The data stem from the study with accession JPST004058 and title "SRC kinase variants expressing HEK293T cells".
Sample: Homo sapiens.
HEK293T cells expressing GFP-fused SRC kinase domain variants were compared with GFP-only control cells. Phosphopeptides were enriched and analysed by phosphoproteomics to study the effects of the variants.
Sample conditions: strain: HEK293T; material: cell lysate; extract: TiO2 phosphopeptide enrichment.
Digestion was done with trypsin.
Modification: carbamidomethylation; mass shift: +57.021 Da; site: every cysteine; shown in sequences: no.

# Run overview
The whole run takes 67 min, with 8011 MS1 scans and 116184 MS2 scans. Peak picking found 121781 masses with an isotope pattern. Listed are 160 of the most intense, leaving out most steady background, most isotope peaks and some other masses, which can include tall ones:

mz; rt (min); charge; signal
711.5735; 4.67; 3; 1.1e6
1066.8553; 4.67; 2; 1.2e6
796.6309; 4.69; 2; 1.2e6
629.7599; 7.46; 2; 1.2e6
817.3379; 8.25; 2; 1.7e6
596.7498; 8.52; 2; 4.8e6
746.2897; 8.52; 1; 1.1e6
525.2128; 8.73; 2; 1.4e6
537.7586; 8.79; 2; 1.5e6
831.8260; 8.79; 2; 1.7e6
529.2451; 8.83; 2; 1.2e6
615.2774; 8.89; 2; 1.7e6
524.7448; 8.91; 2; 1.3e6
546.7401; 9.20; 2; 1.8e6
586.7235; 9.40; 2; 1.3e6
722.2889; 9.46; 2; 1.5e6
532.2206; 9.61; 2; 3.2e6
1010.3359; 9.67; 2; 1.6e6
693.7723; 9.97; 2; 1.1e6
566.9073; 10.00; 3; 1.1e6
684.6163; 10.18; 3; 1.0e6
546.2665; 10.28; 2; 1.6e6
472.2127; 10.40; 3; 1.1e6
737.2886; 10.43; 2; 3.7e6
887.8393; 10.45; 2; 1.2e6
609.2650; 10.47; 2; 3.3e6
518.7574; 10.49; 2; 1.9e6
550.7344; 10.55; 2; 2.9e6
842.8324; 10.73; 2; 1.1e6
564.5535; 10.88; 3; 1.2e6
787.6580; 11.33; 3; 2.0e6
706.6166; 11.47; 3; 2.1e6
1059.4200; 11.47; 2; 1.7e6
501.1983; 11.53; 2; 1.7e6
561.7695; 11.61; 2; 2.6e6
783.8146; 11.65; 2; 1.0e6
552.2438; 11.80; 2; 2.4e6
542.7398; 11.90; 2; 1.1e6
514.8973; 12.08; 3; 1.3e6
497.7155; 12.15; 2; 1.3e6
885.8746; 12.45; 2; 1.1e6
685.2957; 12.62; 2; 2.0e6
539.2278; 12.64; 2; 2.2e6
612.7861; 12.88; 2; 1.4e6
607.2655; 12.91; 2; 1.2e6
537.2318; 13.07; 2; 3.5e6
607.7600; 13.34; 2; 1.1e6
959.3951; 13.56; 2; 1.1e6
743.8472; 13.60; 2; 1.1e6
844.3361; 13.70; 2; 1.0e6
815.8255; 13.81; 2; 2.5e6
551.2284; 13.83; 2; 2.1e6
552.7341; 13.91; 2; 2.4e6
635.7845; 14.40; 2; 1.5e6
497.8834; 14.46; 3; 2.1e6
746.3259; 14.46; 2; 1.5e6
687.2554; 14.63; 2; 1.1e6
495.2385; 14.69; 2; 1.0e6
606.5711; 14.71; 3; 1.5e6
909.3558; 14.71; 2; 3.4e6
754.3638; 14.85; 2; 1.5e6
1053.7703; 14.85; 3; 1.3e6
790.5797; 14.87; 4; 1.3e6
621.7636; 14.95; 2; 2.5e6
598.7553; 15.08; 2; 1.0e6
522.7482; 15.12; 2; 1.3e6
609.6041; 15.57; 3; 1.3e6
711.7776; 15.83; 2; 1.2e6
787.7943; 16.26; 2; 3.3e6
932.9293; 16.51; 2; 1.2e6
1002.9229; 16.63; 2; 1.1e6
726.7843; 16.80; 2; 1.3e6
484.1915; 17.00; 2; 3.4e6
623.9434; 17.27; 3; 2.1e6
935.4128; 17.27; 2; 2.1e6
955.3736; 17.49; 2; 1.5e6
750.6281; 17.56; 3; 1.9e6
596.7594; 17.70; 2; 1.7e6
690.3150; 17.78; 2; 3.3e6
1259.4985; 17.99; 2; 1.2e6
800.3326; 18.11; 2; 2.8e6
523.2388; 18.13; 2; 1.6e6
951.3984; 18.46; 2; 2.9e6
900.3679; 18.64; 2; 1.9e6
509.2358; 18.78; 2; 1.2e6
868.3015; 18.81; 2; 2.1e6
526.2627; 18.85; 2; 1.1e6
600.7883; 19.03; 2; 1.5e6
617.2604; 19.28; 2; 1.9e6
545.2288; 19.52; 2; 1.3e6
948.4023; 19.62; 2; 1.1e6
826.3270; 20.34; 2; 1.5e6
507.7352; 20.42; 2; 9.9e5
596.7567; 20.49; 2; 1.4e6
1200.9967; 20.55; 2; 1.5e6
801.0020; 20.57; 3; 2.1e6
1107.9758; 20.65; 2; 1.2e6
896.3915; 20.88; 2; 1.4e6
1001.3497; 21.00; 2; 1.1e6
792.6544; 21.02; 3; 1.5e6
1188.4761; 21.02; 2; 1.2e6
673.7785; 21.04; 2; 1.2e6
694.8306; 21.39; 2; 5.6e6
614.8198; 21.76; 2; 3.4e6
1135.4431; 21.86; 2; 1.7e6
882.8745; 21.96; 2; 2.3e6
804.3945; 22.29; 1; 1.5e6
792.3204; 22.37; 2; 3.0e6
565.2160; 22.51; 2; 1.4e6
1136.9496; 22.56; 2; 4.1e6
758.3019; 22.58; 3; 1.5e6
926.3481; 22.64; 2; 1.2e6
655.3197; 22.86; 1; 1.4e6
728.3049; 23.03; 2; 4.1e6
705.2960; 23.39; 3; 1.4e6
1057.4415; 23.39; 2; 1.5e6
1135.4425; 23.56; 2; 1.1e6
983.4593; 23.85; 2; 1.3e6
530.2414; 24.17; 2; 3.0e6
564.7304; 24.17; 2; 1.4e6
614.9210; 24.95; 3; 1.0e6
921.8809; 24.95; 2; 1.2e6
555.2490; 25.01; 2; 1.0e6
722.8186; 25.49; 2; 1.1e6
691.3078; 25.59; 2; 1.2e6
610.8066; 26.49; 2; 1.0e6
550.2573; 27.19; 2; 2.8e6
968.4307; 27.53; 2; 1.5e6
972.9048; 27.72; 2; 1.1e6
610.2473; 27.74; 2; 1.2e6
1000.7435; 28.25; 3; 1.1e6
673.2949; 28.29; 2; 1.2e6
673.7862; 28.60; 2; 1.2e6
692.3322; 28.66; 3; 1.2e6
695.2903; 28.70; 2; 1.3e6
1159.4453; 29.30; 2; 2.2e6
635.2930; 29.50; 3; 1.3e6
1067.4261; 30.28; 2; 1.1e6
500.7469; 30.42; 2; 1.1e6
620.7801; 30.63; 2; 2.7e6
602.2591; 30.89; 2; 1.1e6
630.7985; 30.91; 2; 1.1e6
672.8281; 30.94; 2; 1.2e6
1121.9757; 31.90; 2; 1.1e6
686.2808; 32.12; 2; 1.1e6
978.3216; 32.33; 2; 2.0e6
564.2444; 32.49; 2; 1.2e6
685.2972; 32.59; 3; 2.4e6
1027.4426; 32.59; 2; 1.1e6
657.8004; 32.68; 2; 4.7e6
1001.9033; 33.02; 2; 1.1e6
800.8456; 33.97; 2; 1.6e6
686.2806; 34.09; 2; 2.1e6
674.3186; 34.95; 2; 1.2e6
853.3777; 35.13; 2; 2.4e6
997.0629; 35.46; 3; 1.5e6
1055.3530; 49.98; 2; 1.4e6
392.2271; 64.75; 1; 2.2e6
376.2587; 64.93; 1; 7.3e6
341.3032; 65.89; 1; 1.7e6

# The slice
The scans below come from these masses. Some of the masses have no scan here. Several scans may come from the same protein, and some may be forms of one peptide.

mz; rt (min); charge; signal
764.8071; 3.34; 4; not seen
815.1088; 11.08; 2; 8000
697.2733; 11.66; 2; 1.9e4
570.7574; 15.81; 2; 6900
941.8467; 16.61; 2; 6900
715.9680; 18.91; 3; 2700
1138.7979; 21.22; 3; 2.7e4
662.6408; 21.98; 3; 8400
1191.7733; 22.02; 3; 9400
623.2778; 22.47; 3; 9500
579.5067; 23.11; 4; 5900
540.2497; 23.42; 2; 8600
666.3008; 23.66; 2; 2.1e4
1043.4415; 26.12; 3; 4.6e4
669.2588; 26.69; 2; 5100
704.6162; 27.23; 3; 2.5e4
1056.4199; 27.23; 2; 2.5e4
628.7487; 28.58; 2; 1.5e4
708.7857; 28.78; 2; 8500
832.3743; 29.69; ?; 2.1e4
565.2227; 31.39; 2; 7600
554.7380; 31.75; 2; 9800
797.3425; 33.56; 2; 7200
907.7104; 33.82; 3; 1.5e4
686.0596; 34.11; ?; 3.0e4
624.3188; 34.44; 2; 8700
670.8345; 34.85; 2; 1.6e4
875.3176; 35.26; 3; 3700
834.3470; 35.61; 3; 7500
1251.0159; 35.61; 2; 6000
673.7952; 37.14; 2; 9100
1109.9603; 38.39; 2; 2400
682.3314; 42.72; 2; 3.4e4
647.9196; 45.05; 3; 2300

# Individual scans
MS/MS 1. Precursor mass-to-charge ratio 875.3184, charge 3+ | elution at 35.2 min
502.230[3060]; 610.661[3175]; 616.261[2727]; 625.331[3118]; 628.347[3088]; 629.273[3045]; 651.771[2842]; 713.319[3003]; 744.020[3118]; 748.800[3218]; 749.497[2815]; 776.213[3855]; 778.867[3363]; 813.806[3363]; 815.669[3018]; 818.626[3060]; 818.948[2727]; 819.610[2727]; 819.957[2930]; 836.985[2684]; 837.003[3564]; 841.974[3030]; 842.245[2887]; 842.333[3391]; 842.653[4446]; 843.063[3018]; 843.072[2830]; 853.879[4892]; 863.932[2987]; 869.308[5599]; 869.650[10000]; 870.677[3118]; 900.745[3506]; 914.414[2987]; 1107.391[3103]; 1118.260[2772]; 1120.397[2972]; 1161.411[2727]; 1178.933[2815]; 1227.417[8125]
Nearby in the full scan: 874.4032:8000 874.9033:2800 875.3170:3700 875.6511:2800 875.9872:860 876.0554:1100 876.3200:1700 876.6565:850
Proposed peptide: AVSGYQSHDDSS[Phospho]DNS[Phospho]ECSFPFK (outside chance, 15%); else AVSGY[Phospho]QSHDDS[Phospho]SDNSECSFPFK (outside chance, 10%); else AVSGY[Phospho]QS[Phospho]HDDSSDNSECSFPFK (outside chance, 5%); else AVSGYQS[Phospho]HDDS[Phospho]SDNSECSFPFK (outside chance, 5%); else another sequence or form (favoured, 65%)
Peak assignments (first sequence):
ion	m/z
y5	625.331
precursor-H3PO4(3+)	842.653
precursor-H2O(3+)	869.308
precursor-NH3(3+)	869.650
y7	914.414
y20(2+)	1227.417

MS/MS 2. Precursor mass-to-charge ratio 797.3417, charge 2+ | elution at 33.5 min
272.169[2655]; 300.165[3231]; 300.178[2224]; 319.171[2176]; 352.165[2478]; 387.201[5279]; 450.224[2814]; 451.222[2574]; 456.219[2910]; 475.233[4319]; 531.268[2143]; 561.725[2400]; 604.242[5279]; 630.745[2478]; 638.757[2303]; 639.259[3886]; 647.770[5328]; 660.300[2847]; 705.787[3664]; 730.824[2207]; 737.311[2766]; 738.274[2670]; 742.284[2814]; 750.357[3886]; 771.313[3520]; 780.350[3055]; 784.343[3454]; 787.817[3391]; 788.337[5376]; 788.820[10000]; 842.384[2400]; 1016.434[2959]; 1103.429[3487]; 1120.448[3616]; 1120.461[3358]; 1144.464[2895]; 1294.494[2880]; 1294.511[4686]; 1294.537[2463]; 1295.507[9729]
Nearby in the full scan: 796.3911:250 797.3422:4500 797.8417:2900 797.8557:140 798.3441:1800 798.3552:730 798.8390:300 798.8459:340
Proposed peptide: WISSGEY[Phospho]IQMSGR (probable, 90%); else WISSGEYIQMS[Phospho]GR (outside chance, 10%)
Peak assignments (first sequence):
ion	m/z
b2	300.165
y3	319.171
b3	387.201
b4-H2O	456.219
y10(2+)	604.242
y11-H2O(2+)	638.757
b6	660.300
precursor-H2O(2+)	788.337
precursor-NH3(2+)	788.820
y9-NH3	1103.429
y9	1120.448
b9	1144.464
y11	1294.511

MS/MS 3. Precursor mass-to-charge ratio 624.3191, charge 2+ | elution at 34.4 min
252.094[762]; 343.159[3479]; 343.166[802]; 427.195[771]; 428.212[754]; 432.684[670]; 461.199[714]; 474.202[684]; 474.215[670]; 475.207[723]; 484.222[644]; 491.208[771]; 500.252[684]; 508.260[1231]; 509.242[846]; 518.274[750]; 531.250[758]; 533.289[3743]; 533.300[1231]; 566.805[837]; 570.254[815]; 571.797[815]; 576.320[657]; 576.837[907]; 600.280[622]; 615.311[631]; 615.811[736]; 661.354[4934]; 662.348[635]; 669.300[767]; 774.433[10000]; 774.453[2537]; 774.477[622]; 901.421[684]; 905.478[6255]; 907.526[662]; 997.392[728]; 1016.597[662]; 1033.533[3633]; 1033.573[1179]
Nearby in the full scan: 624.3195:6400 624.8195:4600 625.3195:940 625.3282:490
Proposed peptide: DVQMLQDAISK (secure, 99%)
Peak assignments:
ion	m/z
b3	343.159
internal LQDA	428.212
b4	474.202
y9-H2O(2+)	508.260
y5	533.289
y10(2+)	566.805
b5-NH3	570.254
precursor-H2O(2+)	615.311
precursor-NH3(2+)	615.811
y6	661.354
y7	774.433
b8	901.421
y8	905.478
y9	1033.533

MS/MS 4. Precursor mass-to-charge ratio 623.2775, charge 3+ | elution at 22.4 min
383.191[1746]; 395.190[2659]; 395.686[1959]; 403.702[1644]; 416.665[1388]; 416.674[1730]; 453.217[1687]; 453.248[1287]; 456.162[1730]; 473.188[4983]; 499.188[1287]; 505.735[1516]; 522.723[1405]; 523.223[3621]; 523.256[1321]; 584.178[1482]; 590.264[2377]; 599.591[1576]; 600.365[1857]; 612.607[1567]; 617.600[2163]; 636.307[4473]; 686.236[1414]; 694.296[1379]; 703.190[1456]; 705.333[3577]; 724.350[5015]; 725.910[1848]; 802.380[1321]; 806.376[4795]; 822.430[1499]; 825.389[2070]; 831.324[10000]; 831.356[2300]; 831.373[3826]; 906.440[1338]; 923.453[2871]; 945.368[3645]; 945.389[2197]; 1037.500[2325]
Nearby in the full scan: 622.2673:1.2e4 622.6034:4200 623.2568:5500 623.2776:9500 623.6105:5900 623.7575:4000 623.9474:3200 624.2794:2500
Proposed peptide: HGAGAEISTVNPEQY[Phospho]SK (probable, 85%); else another sequence or form (outside chance, 15%)
Peak assignments:
ion	m/z
y7(2+)	473.188
y8(2+)	522.723
b6	523.223
precursor-NH3(3+)	617.600
b7	636.307
b8-H2O	705.333
b9-H2O	806.376
y6	831.324
b10	923.453
y7	945.368
b11	1037.500

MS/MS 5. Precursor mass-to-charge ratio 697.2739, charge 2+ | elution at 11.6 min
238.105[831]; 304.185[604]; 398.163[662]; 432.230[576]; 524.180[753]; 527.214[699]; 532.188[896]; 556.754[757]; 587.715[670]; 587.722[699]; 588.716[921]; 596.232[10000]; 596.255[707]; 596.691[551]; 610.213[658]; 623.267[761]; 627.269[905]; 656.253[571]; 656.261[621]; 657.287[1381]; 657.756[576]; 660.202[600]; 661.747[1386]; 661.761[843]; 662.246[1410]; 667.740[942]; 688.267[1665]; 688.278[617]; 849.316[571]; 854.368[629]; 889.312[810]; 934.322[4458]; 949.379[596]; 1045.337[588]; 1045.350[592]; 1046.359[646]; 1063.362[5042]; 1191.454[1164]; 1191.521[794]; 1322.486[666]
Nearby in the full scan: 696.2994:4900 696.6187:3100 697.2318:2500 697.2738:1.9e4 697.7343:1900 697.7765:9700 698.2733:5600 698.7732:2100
Proposed peptide: AMKEY[Phospho]EEEER (secure, 99%)
Peak assignments:
ion	m/z
y7(2+)	532.188
y8-NH3(2+)	587.722
y8(2+)	596.232
b9(2+)	610.213
y9(2+)	661.747
y9(2+)+i	662.246
precursor-H2O(2+)	688.267
y6	934.322
y7-H2O	1045.350
y7-H2O+i	1046.359
y7	1063.362
y8	1191.454
y9	1322.486

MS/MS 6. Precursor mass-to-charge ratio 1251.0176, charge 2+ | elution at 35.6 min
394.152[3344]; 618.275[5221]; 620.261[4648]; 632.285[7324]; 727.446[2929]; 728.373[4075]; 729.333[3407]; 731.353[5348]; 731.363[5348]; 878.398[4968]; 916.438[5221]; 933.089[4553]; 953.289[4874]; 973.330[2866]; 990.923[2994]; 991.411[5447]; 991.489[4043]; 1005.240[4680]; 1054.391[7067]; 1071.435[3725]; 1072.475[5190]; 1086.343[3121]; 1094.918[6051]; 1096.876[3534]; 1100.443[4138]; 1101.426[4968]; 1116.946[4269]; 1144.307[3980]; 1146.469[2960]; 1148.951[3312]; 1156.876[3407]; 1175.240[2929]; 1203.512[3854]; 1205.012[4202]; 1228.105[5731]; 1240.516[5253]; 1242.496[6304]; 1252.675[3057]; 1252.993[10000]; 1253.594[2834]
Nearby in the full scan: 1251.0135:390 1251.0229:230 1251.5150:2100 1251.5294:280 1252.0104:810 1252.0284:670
Proposed peptide: VNFCPLPSEQCY[Phospho]QAPGGPEDR (uncertain, 50%); else VNFCPLPS[Phospho]EQCYQAPGGPEDR (outside chance, 10%); else another sequence or form (uncertain, 40%)
Peak assignments (first sequence):
ion	m/z
b5	618.275
b6	731.353
y17(2+)	990.923
precursor-NH3(2+)	1242.496

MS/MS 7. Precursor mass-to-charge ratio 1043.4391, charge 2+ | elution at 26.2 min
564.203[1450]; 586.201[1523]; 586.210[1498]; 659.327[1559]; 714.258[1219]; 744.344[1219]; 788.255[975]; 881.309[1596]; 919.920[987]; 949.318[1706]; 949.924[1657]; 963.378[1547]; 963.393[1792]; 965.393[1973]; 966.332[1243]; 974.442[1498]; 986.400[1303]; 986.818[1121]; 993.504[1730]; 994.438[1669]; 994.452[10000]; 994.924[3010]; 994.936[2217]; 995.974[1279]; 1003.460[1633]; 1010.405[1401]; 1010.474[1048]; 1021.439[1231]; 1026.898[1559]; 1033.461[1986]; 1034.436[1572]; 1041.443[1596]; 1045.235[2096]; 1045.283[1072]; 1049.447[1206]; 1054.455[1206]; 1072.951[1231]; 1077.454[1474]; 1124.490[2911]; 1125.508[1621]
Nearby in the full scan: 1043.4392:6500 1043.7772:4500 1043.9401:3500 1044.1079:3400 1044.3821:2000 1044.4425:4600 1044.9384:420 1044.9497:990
Proposed peptide: RFS[Phospho]DQAGPAIPTSNSY[Phospho]SK (favoured, 70%); else RFS[Phospho]DQAGPAIPTSNSYS[Phospho]K (outside chance, 5%); else RFS[Phospho]DQAGPAIPTSNS[Phospho]YSK (outside chance, 5%); else another sequence or form (outside chance, 20%)
Peak assignments (first sequence):
ion	m/z
y4	564.203
b4	586.201
b5	714.258
b7-H3PO4	744.344
y8	963.378
y17(2+)	965.393
precursor-H3PO4(2+)	994.452
b9	1010.405
precursor-H2O(2+)	1034.436

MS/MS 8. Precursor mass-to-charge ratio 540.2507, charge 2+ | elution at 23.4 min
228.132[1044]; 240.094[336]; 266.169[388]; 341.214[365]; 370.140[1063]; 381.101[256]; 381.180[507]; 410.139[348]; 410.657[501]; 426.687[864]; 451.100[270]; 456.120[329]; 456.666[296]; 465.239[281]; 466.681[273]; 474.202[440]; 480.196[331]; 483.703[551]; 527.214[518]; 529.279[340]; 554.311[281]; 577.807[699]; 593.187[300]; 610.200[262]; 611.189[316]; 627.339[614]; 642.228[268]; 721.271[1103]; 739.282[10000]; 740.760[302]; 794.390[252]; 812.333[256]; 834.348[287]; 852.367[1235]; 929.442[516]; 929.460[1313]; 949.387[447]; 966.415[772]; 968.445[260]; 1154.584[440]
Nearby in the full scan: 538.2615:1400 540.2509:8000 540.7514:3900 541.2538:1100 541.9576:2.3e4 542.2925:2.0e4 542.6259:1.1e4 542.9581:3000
Proposed peptide: LNLPDY[Phospho]HK (secure, 99%)
Peak assignments:
ion	m/z
b2	228.132
b3	341.214
y5(2+)	370.140
y6(2+)	426.687
internal PDY[Phospho]	456.120
y7(2+)	483.703
y4	642.228
y5-H2O	721.271
y5	739.282
y6-H2O	834.348
y6	852.367
y7-NH3	949.387
y7	966.415

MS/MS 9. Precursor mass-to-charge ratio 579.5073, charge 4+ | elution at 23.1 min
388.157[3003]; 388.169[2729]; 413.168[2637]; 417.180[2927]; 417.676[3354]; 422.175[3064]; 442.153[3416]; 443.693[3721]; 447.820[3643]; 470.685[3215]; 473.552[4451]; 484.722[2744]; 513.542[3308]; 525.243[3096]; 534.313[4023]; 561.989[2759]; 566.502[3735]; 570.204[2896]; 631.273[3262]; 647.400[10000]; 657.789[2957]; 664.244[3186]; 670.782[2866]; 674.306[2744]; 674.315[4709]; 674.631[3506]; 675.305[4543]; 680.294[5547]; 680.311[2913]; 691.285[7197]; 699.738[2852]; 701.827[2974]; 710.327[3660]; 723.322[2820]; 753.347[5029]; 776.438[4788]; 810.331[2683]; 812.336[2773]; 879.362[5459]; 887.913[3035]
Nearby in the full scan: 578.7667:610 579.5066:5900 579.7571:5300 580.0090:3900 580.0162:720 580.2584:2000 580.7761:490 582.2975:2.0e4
Proposed peptide: EEQHANTSANY[Phospho]DVELLHHK (probable, 90%)
Peak assignments:
ion	m/z
y11(3+)	473.552
y4	534.313
y5	647.400
y10(2+)	674.306
y12(2+)	753.347
y6	776.438
b7	810.331
b8-H2O	879.362

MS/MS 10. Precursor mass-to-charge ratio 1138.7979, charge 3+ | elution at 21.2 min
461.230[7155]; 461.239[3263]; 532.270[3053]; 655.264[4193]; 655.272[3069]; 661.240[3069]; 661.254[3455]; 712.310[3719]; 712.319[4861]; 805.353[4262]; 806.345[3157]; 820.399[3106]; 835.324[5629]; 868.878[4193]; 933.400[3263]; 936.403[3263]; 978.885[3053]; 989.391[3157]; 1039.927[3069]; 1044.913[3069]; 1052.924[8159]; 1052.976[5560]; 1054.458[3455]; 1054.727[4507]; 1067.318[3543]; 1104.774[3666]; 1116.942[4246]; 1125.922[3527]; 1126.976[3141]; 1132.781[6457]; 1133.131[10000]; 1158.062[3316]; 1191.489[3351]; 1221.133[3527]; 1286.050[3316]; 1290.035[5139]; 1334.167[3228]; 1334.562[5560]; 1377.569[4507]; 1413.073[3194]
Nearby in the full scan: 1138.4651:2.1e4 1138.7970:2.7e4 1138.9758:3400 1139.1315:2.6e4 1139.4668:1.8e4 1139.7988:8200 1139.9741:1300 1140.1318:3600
Proposed peptide: EGGGDSSASSPTEEEQEQGEIGACSDEGTAQEGK as its M+1 isotope (uncertain, 50%); else EGGGDSSASSPTEEEQ[Deamidated]EQGEIGACSDEGTAQEGK (outside chance, 5%); else another sequence or form (uncertain, 45%)
Peak assignments (first sequence):
ion	m/z
y4	461.239
y5	532.270
y13(2+)	655.272
b8	661.240
y17(2+)	868.878
y18(2+)	933.400
y20-H2O(2+)	1052.924
precursor-NH3(3+)	1132.781
y24(2+)	1290.035

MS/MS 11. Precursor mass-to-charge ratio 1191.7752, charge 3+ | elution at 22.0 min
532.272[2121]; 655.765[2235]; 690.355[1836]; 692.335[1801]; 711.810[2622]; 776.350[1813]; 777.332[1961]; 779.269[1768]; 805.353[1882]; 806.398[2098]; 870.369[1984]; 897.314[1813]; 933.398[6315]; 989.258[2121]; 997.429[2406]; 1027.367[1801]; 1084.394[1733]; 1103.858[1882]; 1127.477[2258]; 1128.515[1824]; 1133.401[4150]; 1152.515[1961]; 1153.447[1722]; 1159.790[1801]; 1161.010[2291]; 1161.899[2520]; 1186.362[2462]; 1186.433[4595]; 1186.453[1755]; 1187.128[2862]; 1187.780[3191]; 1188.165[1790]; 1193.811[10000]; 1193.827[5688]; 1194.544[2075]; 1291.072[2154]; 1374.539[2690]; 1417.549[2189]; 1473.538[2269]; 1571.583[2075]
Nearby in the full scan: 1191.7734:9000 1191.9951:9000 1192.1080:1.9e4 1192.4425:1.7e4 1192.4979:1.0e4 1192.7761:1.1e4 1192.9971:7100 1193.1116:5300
Proposed peptide: EGGGDSSASS[Phospho]PTEEEQEQGEIGACS[Phospho]DEGTAQEGK (outside chance, 25%); else EGGGDSS[Phospho]ASSPTEEEQEQGEIGACS[Phospho]DEGTAQEGK (outside chance, 10%); else EGGGDSSAS[Phospho]SPTEEEQEQGEIGACS[Phospho]DEGTAQEGK (outside chance, 5%); else EGGGDS[Phospho]SASSPTEEEQEQGEIGACS[Phospho]DEGTAQEGK (outside chance, 5%); else another sequence or form (uncertain, 55%)
Peak assignments (first sequence):
ion	m/z
y5	532.272
y7	690.355
y10-NH3	1084.394

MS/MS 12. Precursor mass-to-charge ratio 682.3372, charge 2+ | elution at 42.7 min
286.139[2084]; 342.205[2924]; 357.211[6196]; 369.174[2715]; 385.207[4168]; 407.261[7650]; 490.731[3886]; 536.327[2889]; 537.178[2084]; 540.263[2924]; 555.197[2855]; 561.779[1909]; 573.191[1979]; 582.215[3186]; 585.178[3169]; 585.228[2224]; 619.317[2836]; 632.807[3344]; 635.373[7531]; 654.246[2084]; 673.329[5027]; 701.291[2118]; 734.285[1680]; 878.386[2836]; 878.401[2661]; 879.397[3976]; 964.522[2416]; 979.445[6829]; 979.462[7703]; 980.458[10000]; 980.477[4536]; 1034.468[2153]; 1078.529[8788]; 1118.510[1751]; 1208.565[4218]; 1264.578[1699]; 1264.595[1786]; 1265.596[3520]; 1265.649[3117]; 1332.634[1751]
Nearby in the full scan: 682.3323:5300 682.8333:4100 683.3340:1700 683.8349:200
Proposed peptide: VGEVTY[Phospho]VELFK (probable, 90%)
Peak assignments:
ion	m/z
b3	286.139
a4	357.211
b4	385.207
y3	407.261
internal EVTY[Phospho]	573.191
internal Y[Phospho]VEL	585.228
y10(2+)	632.807
y5	635.373
precursor-H2O(2+)	673.329
y6	878.401
y7	979.462
y8	1078.529
y10	1264.578

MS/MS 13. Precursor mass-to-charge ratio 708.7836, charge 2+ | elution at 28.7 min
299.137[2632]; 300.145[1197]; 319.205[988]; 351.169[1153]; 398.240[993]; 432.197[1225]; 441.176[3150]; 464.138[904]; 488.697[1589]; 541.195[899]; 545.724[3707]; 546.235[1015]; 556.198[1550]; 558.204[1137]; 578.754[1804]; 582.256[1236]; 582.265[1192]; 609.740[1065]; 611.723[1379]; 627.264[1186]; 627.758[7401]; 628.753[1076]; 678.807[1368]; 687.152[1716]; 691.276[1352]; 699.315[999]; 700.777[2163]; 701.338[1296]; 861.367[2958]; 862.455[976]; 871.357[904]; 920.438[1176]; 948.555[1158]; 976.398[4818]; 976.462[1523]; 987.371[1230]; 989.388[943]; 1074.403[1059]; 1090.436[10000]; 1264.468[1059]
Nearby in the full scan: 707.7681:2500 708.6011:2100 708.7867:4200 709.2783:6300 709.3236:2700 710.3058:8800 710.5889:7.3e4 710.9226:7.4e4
Proposed peptide: YYNDCY[Phospho]AVLR (secure, 99%)
Peak assignments:
ion	m/z
a2	299.137
y5(2+)	351.169
b3	441.176
y7(2+)	488.697
y8(2+)	545.724
b4	556.198
y9(2+)	627.264
y5	701.338
y6	861.367
y7	976.398
y8	1090.436

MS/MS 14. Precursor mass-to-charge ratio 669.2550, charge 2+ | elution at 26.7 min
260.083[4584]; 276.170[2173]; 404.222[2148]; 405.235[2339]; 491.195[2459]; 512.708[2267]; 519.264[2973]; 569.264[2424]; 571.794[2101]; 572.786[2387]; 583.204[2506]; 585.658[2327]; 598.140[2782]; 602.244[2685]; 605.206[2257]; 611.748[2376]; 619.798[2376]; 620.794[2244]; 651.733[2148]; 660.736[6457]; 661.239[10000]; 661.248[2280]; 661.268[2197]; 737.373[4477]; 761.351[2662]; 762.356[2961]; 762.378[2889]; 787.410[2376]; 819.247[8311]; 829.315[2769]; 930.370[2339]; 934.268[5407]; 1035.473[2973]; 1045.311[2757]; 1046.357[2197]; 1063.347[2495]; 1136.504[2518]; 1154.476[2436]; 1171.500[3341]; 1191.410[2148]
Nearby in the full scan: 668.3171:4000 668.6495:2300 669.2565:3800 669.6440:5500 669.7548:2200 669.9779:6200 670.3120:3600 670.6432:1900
Proposed peptide: KFQDWY[Phospho]Y[Phospho]K (secure, 99%)
Peak assignments:
ion	m/z
b2	276.170
b3	404.222
b4	519.264
y7(2+)	605.206
precursor-NH3(2+)	660.736
precursor-NH3(2+)+i	661.239
y4	819.247
b6-H2O	930.370
y5	934.268
y6-NH3	1045.311
b7	1191.410

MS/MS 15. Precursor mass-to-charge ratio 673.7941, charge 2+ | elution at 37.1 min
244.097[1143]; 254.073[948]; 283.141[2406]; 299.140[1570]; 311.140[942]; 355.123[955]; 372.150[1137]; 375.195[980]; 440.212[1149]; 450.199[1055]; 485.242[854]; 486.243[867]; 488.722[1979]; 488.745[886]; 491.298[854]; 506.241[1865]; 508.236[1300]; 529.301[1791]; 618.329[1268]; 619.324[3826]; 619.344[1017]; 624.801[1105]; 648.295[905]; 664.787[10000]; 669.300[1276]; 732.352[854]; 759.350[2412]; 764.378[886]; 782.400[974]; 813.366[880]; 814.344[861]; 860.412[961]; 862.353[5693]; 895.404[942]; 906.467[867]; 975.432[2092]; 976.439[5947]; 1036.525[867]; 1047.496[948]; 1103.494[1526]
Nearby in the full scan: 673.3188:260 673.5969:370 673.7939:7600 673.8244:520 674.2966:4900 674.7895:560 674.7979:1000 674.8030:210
Proposed peptide: QDGALY[Phospho]LMAER (secure, 99%)
Peak assignments:
ion	m/z
b2	244.097
b4-NH3	355.123
b4	372.150
y3	375.195
b5	485.242
y4	506.241
y5	619.324
precursor-H3PO4(2+)	624.801
precursor-H2O(2+)	664.787
y6	862.353
y7	975.432
y9	1103.494

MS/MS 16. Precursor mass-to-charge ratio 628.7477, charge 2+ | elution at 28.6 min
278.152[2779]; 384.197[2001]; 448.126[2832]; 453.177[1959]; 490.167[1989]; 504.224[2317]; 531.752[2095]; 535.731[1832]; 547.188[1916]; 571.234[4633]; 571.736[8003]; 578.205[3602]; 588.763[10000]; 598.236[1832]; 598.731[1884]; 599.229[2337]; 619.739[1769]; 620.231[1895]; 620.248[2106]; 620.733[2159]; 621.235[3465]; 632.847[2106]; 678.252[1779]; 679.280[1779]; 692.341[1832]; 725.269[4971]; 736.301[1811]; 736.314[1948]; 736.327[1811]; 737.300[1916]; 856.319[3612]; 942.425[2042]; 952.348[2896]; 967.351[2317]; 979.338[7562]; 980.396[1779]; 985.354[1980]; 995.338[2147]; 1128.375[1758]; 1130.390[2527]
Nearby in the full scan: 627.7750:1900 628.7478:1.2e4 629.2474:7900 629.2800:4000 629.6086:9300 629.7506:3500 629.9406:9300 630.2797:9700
Proposed peptide: DREMFGY[Phospho]MK (secure, 99%)
Peak assignments:
ion	m/z
y2	278.152
internal FGY[Phospho]	448.126
b7(2+)	490.167
b8-NH3(2+)	547.188
y8(2+)	571.234
y4	578.205
precursor-H2O(2+)	619.739
precursor-NH3(2+)	620.231
precursor-NH3(2+)+i	620.733
b5	679.280
y5	725.269
b6	736.314
y6	856.319
y7-H2O	967.351
b7	979.338
y7	985.354

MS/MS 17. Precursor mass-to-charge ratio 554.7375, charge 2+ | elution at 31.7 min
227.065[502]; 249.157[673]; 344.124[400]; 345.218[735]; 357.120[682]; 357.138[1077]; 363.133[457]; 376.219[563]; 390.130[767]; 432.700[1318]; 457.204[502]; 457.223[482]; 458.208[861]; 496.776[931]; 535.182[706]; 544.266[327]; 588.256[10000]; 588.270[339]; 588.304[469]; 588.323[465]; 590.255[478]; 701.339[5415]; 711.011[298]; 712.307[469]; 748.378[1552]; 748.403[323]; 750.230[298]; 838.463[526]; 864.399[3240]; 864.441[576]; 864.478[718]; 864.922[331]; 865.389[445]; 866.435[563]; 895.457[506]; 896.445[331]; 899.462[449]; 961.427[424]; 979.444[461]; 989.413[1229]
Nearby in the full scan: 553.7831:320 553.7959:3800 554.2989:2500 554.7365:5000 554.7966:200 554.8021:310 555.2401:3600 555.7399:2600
Proposed peptide: EDYLY[Phospho]AVR (secure, 99%)
Peak assignments:
ion	m/z
b2-H2O	227.065
y3	345.218
internal LY[Phospho]	357.120
b3-H2O	390.130
y6(2+)	432.700
y4	588.256
y5	701.339
y6	864.399
y7-H2O	961.427
y7	979.444

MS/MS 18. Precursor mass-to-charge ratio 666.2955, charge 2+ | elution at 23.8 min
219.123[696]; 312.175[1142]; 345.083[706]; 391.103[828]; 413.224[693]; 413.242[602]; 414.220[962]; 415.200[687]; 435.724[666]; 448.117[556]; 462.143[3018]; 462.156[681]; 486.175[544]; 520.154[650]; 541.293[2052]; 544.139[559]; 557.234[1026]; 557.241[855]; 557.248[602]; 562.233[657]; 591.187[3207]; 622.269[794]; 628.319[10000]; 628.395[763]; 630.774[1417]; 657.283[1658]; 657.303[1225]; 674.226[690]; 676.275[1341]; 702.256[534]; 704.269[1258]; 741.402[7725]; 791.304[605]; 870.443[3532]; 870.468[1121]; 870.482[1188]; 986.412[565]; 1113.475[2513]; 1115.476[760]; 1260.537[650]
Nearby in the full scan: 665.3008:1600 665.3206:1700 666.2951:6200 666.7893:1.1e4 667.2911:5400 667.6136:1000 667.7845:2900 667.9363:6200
Proposed peptide: AFY[Phospho]ELSQTHR (secure, 99%)
Peak assignments:
ion	m/z
y2	312.175
internal FY[Phospho]	391.103
y3	413.224
y7(2+)	435.724
b3	462.143
y8(2+)	557.241
b4	591.187
y9-NH3(2+)	622.269
y5	628.319
y9(2+)	630.774
precursor-H2O(2+)	657.283
a5	676.275
b5	704.269
y6	741.402
b6	791.304
y7	870.443
y8	1113.475
y9	1260.537

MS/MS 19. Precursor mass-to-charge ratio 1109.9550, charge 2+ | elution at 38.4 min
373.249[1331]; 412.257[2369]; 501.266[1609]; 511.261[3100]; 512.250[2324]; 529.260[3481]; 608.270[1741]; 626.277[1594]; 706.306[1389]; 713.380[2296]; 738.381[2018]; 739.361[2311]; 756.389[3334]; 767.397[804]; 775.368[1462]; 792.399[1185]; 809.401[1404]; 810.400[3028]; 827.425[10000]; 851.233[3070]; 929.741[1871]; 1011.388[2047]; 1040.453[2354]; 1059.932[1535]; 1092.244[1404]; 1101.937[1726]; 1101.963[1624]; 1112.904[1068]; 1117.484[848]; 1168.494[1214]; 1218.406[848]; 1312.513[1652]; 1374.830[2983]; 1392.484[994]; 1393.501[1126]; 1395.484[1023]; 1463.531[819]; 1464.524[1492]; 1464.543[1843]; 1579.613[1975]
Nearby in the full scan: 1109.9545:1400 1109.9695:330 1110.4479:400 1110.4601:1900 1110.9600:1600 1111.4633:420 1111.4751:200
Proposed peptide: EANTLNLAPY[Phospho]DACWNACR (uncertain, 60%); else another sequence or form (uncertain, 40%)
Peak assignments:
ion	m/z
internal LNLA	412.257
a5	501.266
b5	529.260
b6-NH3	626.277
y5	706.306
b7-H2O	738.381
b7-NH3	739.361
b7	756.389
b8-NH3	810.400
b8	827.425
y10	1392.484
y11	1463.531

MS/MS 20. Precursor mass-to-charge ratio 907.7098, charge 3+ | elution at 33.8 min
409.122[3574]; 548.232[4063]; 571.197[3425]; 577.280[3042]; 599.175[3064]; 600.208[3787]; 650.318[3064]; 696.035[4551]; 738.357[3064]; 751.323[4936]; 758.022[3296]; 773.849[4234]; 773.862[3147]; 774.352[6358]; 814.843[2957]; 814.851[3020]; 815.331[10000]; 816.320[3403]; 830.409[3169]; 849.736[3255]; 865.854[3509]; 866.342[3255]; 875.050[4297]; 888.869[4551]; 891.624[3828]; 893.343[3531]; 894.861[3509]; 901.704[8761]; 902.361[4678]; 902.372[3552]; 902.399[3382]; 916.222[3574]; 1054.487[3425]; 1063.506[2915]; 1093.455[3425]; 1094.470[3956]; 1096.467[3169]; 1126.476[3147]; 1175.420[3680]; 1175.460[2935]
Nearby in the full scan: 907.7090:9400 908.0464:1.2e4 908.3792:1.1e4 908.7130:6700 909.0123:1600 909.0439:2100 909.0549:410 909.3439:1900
Proposed peptide: MY[Phospho]SHPLHNDPNLETVY[Phospho]TLCEK (probable, 85%); else another sequence or form (outside chance, 15%)
Peak assignments:
ion	m/z
b4	599.175
y5	650.318
y12(2+)	773.849
y12(2+)+i	774.352
b13(2+)	814.843
precursor-H3PO4(3+)	875.050
y6	893.343
precursor-H2O(3+)	901.704
y8	1093.455
b9	1175.420

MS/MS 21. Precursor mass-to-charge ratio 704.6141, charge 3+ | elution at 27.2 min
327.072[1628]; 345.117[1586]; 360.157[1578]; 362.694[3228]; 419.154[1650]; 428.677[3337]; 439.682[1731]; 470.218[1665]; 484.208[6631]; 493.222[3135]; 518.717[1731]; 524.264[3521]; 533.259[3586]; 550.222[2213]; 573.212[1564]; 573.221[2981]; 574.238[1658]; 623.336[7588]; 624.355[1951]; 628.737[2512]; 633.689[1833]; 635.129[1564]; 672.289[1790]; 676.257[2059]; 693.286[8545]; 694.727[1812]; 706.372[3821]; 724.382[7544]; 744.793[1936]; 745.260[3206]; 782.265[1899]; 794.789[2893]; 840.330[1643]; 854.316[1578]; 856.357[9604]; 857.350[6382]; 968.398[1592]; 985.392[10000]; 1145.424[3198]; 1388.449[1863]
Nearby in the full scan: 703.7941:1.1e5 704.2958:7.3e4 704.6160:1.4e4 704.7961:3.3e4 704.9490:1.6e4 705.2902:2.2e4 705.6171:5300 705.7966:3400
Proposed peptide: LHCIVTY[Phospho]CEYCQEEK (secure, 99%)
Peak assignments:
ion	m/z
b6(2+)	362.694
y6(2+)	428.677
b7(2+)	484.208
b4	524.264
y4	533.259
y8(2+)	573.212
b5	623.336
b9(2+)	628.737
y5-NH3	676.257
y5	693.286
y9(2+)	694.727
b6-H2O	706.372
b6	724.382
y10(2+)	745.260
y11(2+)	794.789
b12(2+)	854.316
y6	856.357
y7	985.392
y8	1145.424
y9	1388.449

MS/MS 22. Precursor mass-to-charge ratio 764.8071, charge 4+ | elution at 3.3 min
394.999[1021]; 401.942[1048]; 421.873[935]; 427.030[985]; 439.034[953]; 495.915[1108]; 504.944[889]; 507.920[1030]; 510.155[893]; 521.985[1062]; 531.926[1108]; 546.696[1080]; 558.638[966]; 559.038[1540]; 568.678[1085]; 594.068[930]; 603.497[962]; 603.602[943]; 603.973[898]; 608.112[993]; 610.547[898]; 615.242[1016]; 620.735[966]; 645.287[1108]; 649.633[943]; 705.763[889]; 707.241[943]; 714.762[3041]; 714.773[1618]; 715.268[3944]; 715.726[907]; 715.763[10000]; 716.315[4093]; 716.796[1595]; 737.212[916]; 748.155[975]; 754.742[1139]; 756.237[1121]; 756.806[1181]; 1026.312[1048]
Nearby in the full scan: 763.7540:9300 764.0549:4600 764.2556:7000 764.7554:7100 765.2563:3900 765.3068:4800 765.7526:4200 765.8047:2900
Proposed peptide: no reliable match

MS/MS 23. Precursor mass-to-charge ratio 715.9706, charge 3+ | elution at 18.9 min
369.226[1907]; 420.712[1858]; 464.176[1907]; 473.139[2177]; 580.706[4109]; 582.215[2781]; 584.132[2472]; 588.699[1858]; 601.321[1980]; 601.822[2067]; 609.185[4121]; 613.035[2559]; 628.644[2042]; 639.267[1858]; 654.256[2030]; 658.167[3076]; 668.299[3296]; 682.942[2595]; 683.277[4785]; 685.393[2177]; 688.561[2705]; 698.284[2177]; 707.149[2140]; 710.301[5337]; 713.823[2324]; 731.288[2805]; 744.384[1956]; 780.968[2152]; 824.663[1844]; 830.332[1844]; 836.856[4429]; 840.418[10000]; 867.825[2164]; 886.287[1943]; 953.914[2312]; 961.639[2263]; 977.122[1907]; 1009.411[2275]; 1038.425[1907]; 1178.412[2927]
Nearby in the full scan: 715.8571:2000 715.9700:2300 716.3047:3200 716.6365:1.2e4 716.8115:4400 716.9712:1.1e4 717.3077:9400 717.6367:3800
Proposed peptide: AGSSGNSCITY[Phospho]QPSVSGEHK (uncertain, 50%); else AGSSGNSCIT[Phospho]YQPSVSGEHK (outside chance, 5%); else another sequence or form (uncertain, 45%)
Peak assignments (first sequence):
ion	m/z
y8(2+)	420.712
internal TY[Phospho]Q	473.139
y14(2+)	836.856
y8	840.418
y18(2+)	1009.411
b11	1178.412

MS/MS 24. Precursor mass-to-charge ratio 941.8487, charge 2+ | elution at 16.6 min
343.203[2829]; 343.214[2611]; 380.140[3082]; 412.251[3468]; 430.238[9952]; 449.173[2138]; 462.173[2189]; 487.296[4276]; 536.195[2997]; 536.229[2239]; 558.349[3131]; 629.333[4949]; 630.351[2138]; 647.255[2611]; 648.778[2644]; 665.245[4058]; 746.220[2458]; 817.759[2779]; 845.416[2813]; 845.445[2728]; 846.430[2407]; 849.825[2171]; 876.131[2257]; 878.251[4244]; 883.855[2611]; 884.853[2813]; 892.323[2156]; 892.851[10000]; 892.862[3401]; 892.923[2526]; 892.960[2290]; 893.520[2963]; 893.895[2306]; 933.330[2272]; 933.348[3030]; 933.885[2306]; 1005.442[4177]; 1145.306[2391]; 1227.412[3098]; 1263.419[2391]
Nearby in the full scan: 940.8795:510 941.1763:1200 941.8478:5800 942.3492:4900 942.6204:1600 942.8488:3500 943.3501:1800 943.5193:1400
Proposed peptide: SYESS[Phospho]EDCSEAAGSPAR (uncertain, 60%); else SYES[Phospho]SEDCSEAAGSPAR (outside chance, 25%); else S[Phospho]YESSEDCSEAAGSPAR (outside chance, 15%)
Peak assignments (first sequence):
ion	m/z
y3	343.214
b3	380.140
y4	430.238
b4-H2O	449.173
b5-H3PO4	536.195
y7	629.333
b6-H3PO4	665.245
y9	845.416
b7	878.251
precursor-H3PO4(2+)	892.851
precursor-NH3(2+)	933.330
y10	1005.442
b11-H3PO4	1227.412

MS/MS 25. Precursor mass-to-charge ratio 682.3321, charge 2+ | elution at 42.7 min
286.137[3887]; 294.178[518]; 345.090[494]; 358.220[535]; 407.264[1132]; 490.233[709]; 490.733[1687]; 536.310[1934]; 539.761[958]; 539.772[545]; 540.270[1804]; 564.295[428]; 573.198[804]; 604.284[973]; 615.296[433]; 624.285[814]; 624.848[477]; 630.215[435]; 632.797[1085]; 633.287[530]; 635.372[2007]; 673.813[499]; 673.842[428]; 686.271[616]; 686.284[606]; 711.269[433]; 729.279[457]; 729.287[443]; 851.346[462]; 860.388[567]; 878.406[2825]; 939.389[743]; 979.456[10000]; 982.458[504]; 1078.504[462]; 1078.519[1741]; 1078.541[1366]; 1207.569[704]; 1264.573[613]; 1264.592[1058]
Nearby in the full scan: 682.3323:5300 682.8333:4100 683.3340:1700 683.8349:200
Same precursor as scan 12 and at about the same time. Recurring here: scan 12's b3, y3, y5, y6, y7, y8, y10 and y10(2+).
Proposed peptide: VGEVTY[Phospho]VELFK (secure, 99%)
Peak assignments:
ion	m/z
b3	286.137
y2	294.178
y3	407.264
y7(2+)	490.233
y4	536.310
y8(2+)	539.761
internal EVTY[Phospho]	573.198
y9(2+)	604.284
y10-NH3(2+)	624.285
y10(2+)	632.797
y5	635.372
precursor-NH3(2+)	673.813
b6-H2O	711.269
b6	729.287
y6-H2O	860.388
y6	878.406
b8-H2O	939.389
y7	979.456
y8	1078.519
y9	1207.569
y10	1264.592

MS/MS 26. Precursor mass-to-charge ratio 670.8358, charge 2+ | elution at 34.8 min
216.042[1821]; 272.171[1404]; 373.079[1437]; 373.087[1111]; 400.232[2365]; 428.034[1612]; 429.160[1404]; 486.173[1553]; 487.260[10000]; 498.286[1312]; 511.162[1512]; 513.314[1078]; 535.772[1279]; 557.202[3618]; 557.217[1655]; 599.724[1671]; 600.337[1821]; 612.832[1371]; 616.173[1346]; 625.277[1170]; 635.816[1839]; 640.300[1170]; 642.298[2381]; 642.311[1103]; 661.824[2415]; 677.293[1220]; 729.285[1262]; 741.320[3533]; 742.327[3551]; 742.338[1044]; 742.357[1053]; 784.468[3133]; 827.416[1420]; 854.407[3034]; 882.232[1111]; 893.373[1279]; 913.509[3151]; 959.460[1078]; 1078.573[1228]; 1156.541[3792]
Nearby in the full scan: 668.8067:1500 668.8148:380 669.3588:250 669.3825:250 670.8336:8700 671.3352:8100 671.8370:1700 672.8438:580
Proposed peptide: AIY[Phospho]ELAISQPR (secure, 99%)
Peak assignments:
ion	m/z
imm. Y(ph)	216.042
y2	272.171
internal Y[Phospho]E	373.079
y3	400.232
y4	487.260
b4	557.202
y5	600.337
precursor-H2O(2+)	661.824
b6	741.320
y7	784.468
b7	854.407
y8	913.509
y9	1156.541

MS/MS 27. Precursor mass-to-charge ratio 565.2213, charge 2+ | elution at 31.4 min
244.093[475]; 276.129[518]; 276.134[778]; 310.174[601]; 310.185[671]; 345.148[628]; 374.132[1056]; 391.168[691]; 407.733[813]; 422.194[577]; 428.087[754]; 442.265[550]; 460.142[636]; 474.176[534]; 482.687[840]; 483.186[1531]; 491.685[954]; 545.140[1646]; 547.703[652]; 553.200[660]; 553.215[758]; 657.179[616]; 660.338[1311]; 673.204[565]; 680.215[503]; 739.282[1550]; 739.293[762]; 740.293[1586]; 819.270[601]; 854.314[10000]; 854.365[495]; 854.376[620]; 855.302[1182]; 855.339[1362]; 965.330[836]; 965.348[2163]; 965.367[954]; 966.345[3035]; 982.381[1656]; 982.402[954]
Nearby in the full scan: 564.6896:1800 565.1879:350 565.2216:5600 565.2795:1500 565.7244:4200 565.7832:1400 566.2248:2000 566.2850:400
Proposed peptide: FQDWY[Phospho]YK (probable, 90%); else FQDWYY[Phospho]K (outside chance, 10%)
Peak assignments (first sequence):
ion	m/z
internal QD	244.093
b2	276.134
y2	310.174
b3-NH3	374.132
b3	391.168
y6-H2O(2+)	482.687
y6(2+)	491.685
internal DWY[Phospho]	545.140
y3	553.200
internal QDWY[Phospho]	673.204
y4	739.282
y5	854.314
b6-H2O	965.330
y6-NH3	965.348
y6	982.381

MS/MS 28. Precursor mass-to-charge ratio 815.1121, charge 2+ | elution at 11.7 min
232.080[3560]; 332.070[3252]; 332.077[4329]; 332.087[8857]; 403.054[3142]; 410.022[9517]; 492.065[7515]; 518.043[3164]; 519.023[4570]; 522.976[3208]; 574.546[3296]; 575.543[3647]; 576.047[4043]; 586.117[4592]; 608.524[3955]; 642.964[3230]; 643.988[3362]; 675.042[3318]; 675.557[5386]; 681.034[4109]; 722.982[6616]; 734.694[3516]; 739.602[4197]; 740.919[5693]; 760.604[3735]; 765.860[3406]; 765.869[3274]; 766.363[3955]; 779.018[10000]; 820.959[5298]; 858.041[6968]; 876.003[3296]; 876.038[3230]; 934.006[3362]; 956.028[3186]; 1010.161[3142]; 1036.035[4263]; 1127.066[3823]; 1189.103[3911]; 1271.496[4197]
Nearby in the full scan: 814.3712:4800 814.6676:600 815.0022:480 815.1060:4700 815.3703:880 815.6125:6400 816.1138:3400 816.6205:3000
Proposed peptide: no peptide assigned

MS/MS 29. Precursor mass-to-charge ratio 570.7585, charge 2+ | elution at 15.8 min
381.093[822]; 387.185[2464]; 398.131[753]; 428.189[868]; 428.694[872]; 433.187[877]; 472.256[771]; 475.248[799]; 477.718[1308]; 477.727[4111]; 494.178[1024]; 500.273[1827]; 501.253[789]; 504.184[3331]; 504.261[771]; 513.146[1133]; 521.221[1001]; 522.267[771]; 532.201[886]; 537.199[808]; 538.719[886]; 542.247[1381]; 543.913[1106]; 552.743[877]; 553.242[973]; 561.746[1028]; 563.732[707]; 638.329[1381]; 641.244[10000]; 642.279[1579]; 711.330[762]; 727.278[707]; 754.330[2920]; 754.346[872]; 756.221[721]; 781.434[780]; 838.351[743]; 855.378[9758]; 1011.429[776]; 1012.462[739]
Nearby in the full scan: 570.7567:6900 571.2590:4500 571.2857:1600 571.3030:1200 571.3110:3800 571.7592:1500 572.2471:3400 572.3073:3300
Proposed peptide: GEVTIHY[Phospho]NK (secure, 99%)
Peak assignments:
ion	m/z
internal HY[Phospho]	381.093
b4	387.185
y6(2+)	428.189
y6(2+)+i	428.694
y7(2+)	477.727
internal IHY[Phospho]	494.178
b5	500.273
y3	504.184
y8(2+)	542.247
precursor-H2O(2+)	561.746
y4	641.244
y5	754.330
y6-NH3	838.351
y6	855.378

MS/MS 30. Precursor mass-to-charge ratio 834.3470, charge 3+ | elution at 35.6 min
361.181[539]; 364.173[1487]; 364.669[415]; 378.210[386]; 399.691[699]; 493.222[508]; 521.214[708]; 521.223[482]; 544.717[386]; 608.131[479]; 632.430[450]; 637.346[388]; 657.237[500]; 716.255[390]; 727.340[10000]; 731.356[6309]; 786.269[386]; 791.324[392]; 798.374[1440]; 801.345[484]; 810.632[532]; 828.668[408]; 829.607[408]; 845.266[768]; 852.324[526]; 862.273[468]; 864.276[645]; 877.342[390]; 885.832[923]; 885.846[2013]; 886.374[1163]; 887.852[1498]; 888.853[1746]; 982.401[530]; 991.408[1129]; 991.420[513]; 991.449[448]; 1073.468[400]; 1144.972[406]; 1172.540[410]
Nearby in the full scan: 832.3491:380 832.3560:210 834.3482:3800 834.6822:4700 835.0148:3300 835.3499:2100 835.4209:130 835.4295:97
Proposed peptide: VNFCPLPSEQCY[Phospho]QAPGGPEDR (probable, 90%)
Peak assignments:
ion	m/z
y7(2+)	364.173
y8(2+)	399.691
a4	493.222
b4	521.214
y7	727.340
b6	731.356
y8	798.374
precursor-NH3(3+)	828.668
y15(2+)	885.846
y17-NH3(2+)	982.401
b10	1172.540

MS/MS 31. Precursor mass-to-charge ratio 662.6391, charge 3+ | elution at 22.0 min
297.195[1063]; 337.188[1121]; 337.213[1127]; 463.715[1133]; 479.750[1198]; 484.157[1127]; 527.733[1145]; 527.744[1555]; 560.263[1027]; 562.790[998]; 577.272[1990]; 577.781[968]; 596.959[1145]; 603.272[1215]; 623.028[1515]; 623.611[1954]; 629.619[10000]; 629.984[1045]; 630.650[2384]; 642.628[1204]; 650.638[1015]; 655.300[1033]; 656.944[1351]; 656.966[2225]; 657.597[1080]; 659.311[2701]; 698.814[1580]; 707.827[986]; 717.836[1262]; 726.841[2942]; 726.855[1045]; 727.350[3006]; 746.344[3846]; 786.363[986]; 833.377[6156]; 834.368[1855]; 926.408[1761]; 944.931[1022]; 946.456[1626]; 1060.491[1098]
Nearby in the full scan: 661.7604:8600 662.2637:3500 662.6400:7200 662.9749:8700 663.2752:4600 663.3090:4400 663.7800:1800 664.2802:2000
Proposed peptide: VPVAS[Phospho]PSAHNISSSGGAPDR (favoured, 80%); else VPVASPS[Phospho]AHNISSSGGAPDR (outside chance, 10%)
Peak assignments (first sequence):
ion	m/z
b9(2+)	463.715
b11(2+)	577.272
y19(3+)	629.619
precursor-H3PO4(3+)	629.984
b13-H2O(2+)	655.300
precursor-NH3(3+)	656.966
y7	659.311
b14-H2O(2+)	698.814
b14(2+)	707.827
y15-H2O(2+)	717.836
y15(2+)	726.841
y8	746.344
y9	833.377
b9	926.408
y10	946.456
y11	1060.491

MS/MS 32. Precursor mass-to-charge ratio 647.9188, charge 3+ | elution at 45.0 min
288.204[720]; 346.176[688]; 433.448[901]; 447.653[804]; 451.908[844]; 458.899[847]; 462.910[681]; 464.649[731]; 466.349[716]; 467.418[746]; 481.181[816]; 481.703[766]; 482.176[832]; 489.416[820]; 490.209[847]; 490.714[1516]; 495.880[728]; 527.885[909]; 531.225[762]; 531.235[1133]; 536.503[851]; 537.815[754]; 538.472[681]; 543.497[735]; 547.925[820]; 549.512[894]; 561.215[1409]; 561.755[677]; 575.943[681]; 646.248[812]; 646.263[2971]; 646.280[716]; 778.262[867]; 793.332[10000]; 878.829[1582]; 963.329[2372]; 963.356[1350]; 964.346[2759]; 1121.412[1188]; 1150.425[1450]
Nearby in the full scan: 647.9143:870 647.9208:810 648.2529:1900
Proposed peptide: ANPHNY[Phospho]DAWFDY[Phospho]LR (probable, 90%)
Peak assignments:
ion	m/z
y2	288.204
b8(2+)	482.176
y6(2+)	490.209
y3	531.235
y4	646.263
internal PHNY[Phospho]DA	778.262
y5	793.332
y12(2+)	878.829
b8	963.329

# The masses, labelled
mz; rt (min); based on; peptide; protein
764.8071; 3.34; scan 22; unknown; -
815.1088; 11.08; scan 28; unknown; -
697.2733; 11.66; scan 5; AMKEY[Phospho]EEEER; CDC37
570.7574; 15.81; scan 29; GEVTIHY[Phospho]NK; PICK1
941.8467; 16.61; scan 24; SYESS[Phospho]EDCSEAAGSPAR (site uncertain); ALKBH5
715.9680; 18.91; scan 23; AGSSGNSCITY[Phospho]QPSVSGEHK (uncertain); PIP5K1A, if the peptide is right
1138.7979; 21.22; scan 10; EGGGDSSASSPTEEEQEQGEIGACSDEGTAQEGK as its M+1 isotope (uncertain); MARCKSL1, if the peptide is right
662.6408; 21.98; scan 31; VPVAS[Phospho]PSAHNISSSGGAPDR (site uncertain); MARK2
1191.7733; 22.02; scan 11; EGGGDSSASS[Phospho]PTEEEQEQGEIGACS[Phospho]DEGTAQEGK (only a guess); MARCKSL1, if the peptide is right
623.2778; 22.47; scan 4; HGAGAEISTVNPEQY[Phospho]SK; PIP4K2A (or a close relative)
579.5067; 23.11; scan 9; EEQHANTSANY[Phospho]DVELLHHK; INTS13
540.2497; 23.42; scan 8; LNLPDY[Phospho]HK; BRD3
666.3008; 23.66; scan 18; AFY[Phospho]ELSQTHR; PICK1
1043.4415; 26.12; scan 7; RFS[Phospho]DQAGPAIPTSNSY[Phospho]SK (site uncertain); a variant or close relative of MARK2
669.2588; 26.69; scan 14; KFQDWY[Phospho]Y[Phospho]K; ZMYM2
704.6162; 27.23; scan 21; LHCIVTY[Phospho]CEYCQEEK; ZMYM2
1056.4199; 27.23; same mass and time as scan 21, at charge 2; LHCIVTY[Phospho]CEYCQEEK; ZMYM2
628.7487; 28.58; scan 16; DREMFGY[Phospho]MK; NDUFC2 (or a close relative)
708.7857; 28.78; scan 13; YYNDCY[Phospho]AVLR; PICK1
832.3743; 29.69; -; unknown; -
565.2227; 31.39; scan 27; FQDWY[Phospho]YK (site uncertain); ZMYM2
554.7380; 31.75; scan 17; EDYLY[Phospho]AVR; NDUFC2 (or a close relative)
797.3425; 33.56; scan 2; WISSGEY[Phospho]IQMSGR (site uncertain); MTREX
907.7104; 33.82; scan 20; MY[Phospho]SHPLHNDPNLETVY[Phospho]TLCEK; MTREX
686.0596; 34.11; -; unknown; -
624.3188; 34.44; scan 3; DVQMLQDAISK; CDC37
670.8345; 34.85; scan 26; AIY[Phospho]ELAISQPR; CRNKL1
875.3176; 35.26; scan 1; AVSGYQSHDDSS[Phospho]DNS[Phospho]ECSFPFK (only a guess); ZMYM2, if the peptide is right
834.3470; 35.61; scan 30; VNFCPLPSEQCY[Phospho]QAPGGPEDR; TRIP6
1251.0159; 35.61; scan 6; VNFCPLPSEQCY[Phospho]QAPGGPEDR (uncertain); TRIP6, if the peptide is right
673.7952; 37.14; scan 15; QDGALY[Phospho]LMAER; GTF2H1
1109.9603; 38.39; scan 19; EANTLNLAPY[Phospho]DACWNACR (uncertain); EIF2B3, if the peptide is right
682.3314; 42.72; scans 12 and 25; VGEVTY[Phospho]VELFK; MYEF2
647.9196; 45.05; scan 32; ANPHNY[Phospho]DAWFDY[Phospho]LR; CRNKL1

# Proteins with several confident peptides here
- Scans 2 and 20: 2 peptides of Exosome RNA helicase MTR4 (MTREX, P42285). These scans cover residues 511-523 and 804-824 of its 1042 residues.
- Scans 3 and 5: 2 peptides of Hsp90 co-chaperone Cdc37 (CDC37, Q16543). These scans cover residues 274-283 and 313-323 of its 378 residues.
- Scans 7 and 31: 2 peptides of Serine/threonine-protein kinase MARK2 (MARK2, Q7KZI7) or of its close relatives.
- Scans 13, 18 and 29: 3 peptides of PRKCA-binding protein (PICK1, Q9NRD5). These scans cover residues 95-103, 176-185 and 344-353 of its 415 residues.
- Scans 14, 21 and 27: 3 peptides of Zinc finger MYM-type protein 2 (ZMYM2, Q9UBW7). These scans cover residues 674-688 and 757-764 of its 1377 residues. Scan 1 may belong here too.
- Scans 16 and 17: 2 peptides of NADH dehydrogenase [ubiquinone] 1 subunit C2 (NDUFC2, O95298). These scans cover residues 78-94 of its 119 residues. Each could also come from a close relative.
- Scans 26 and 32: 2 peptides of Crooked neck-like protein 1 (CRNKL1, Q9BZJ0). These scans cover residues 486-499 and 661-671 of its 848 residues.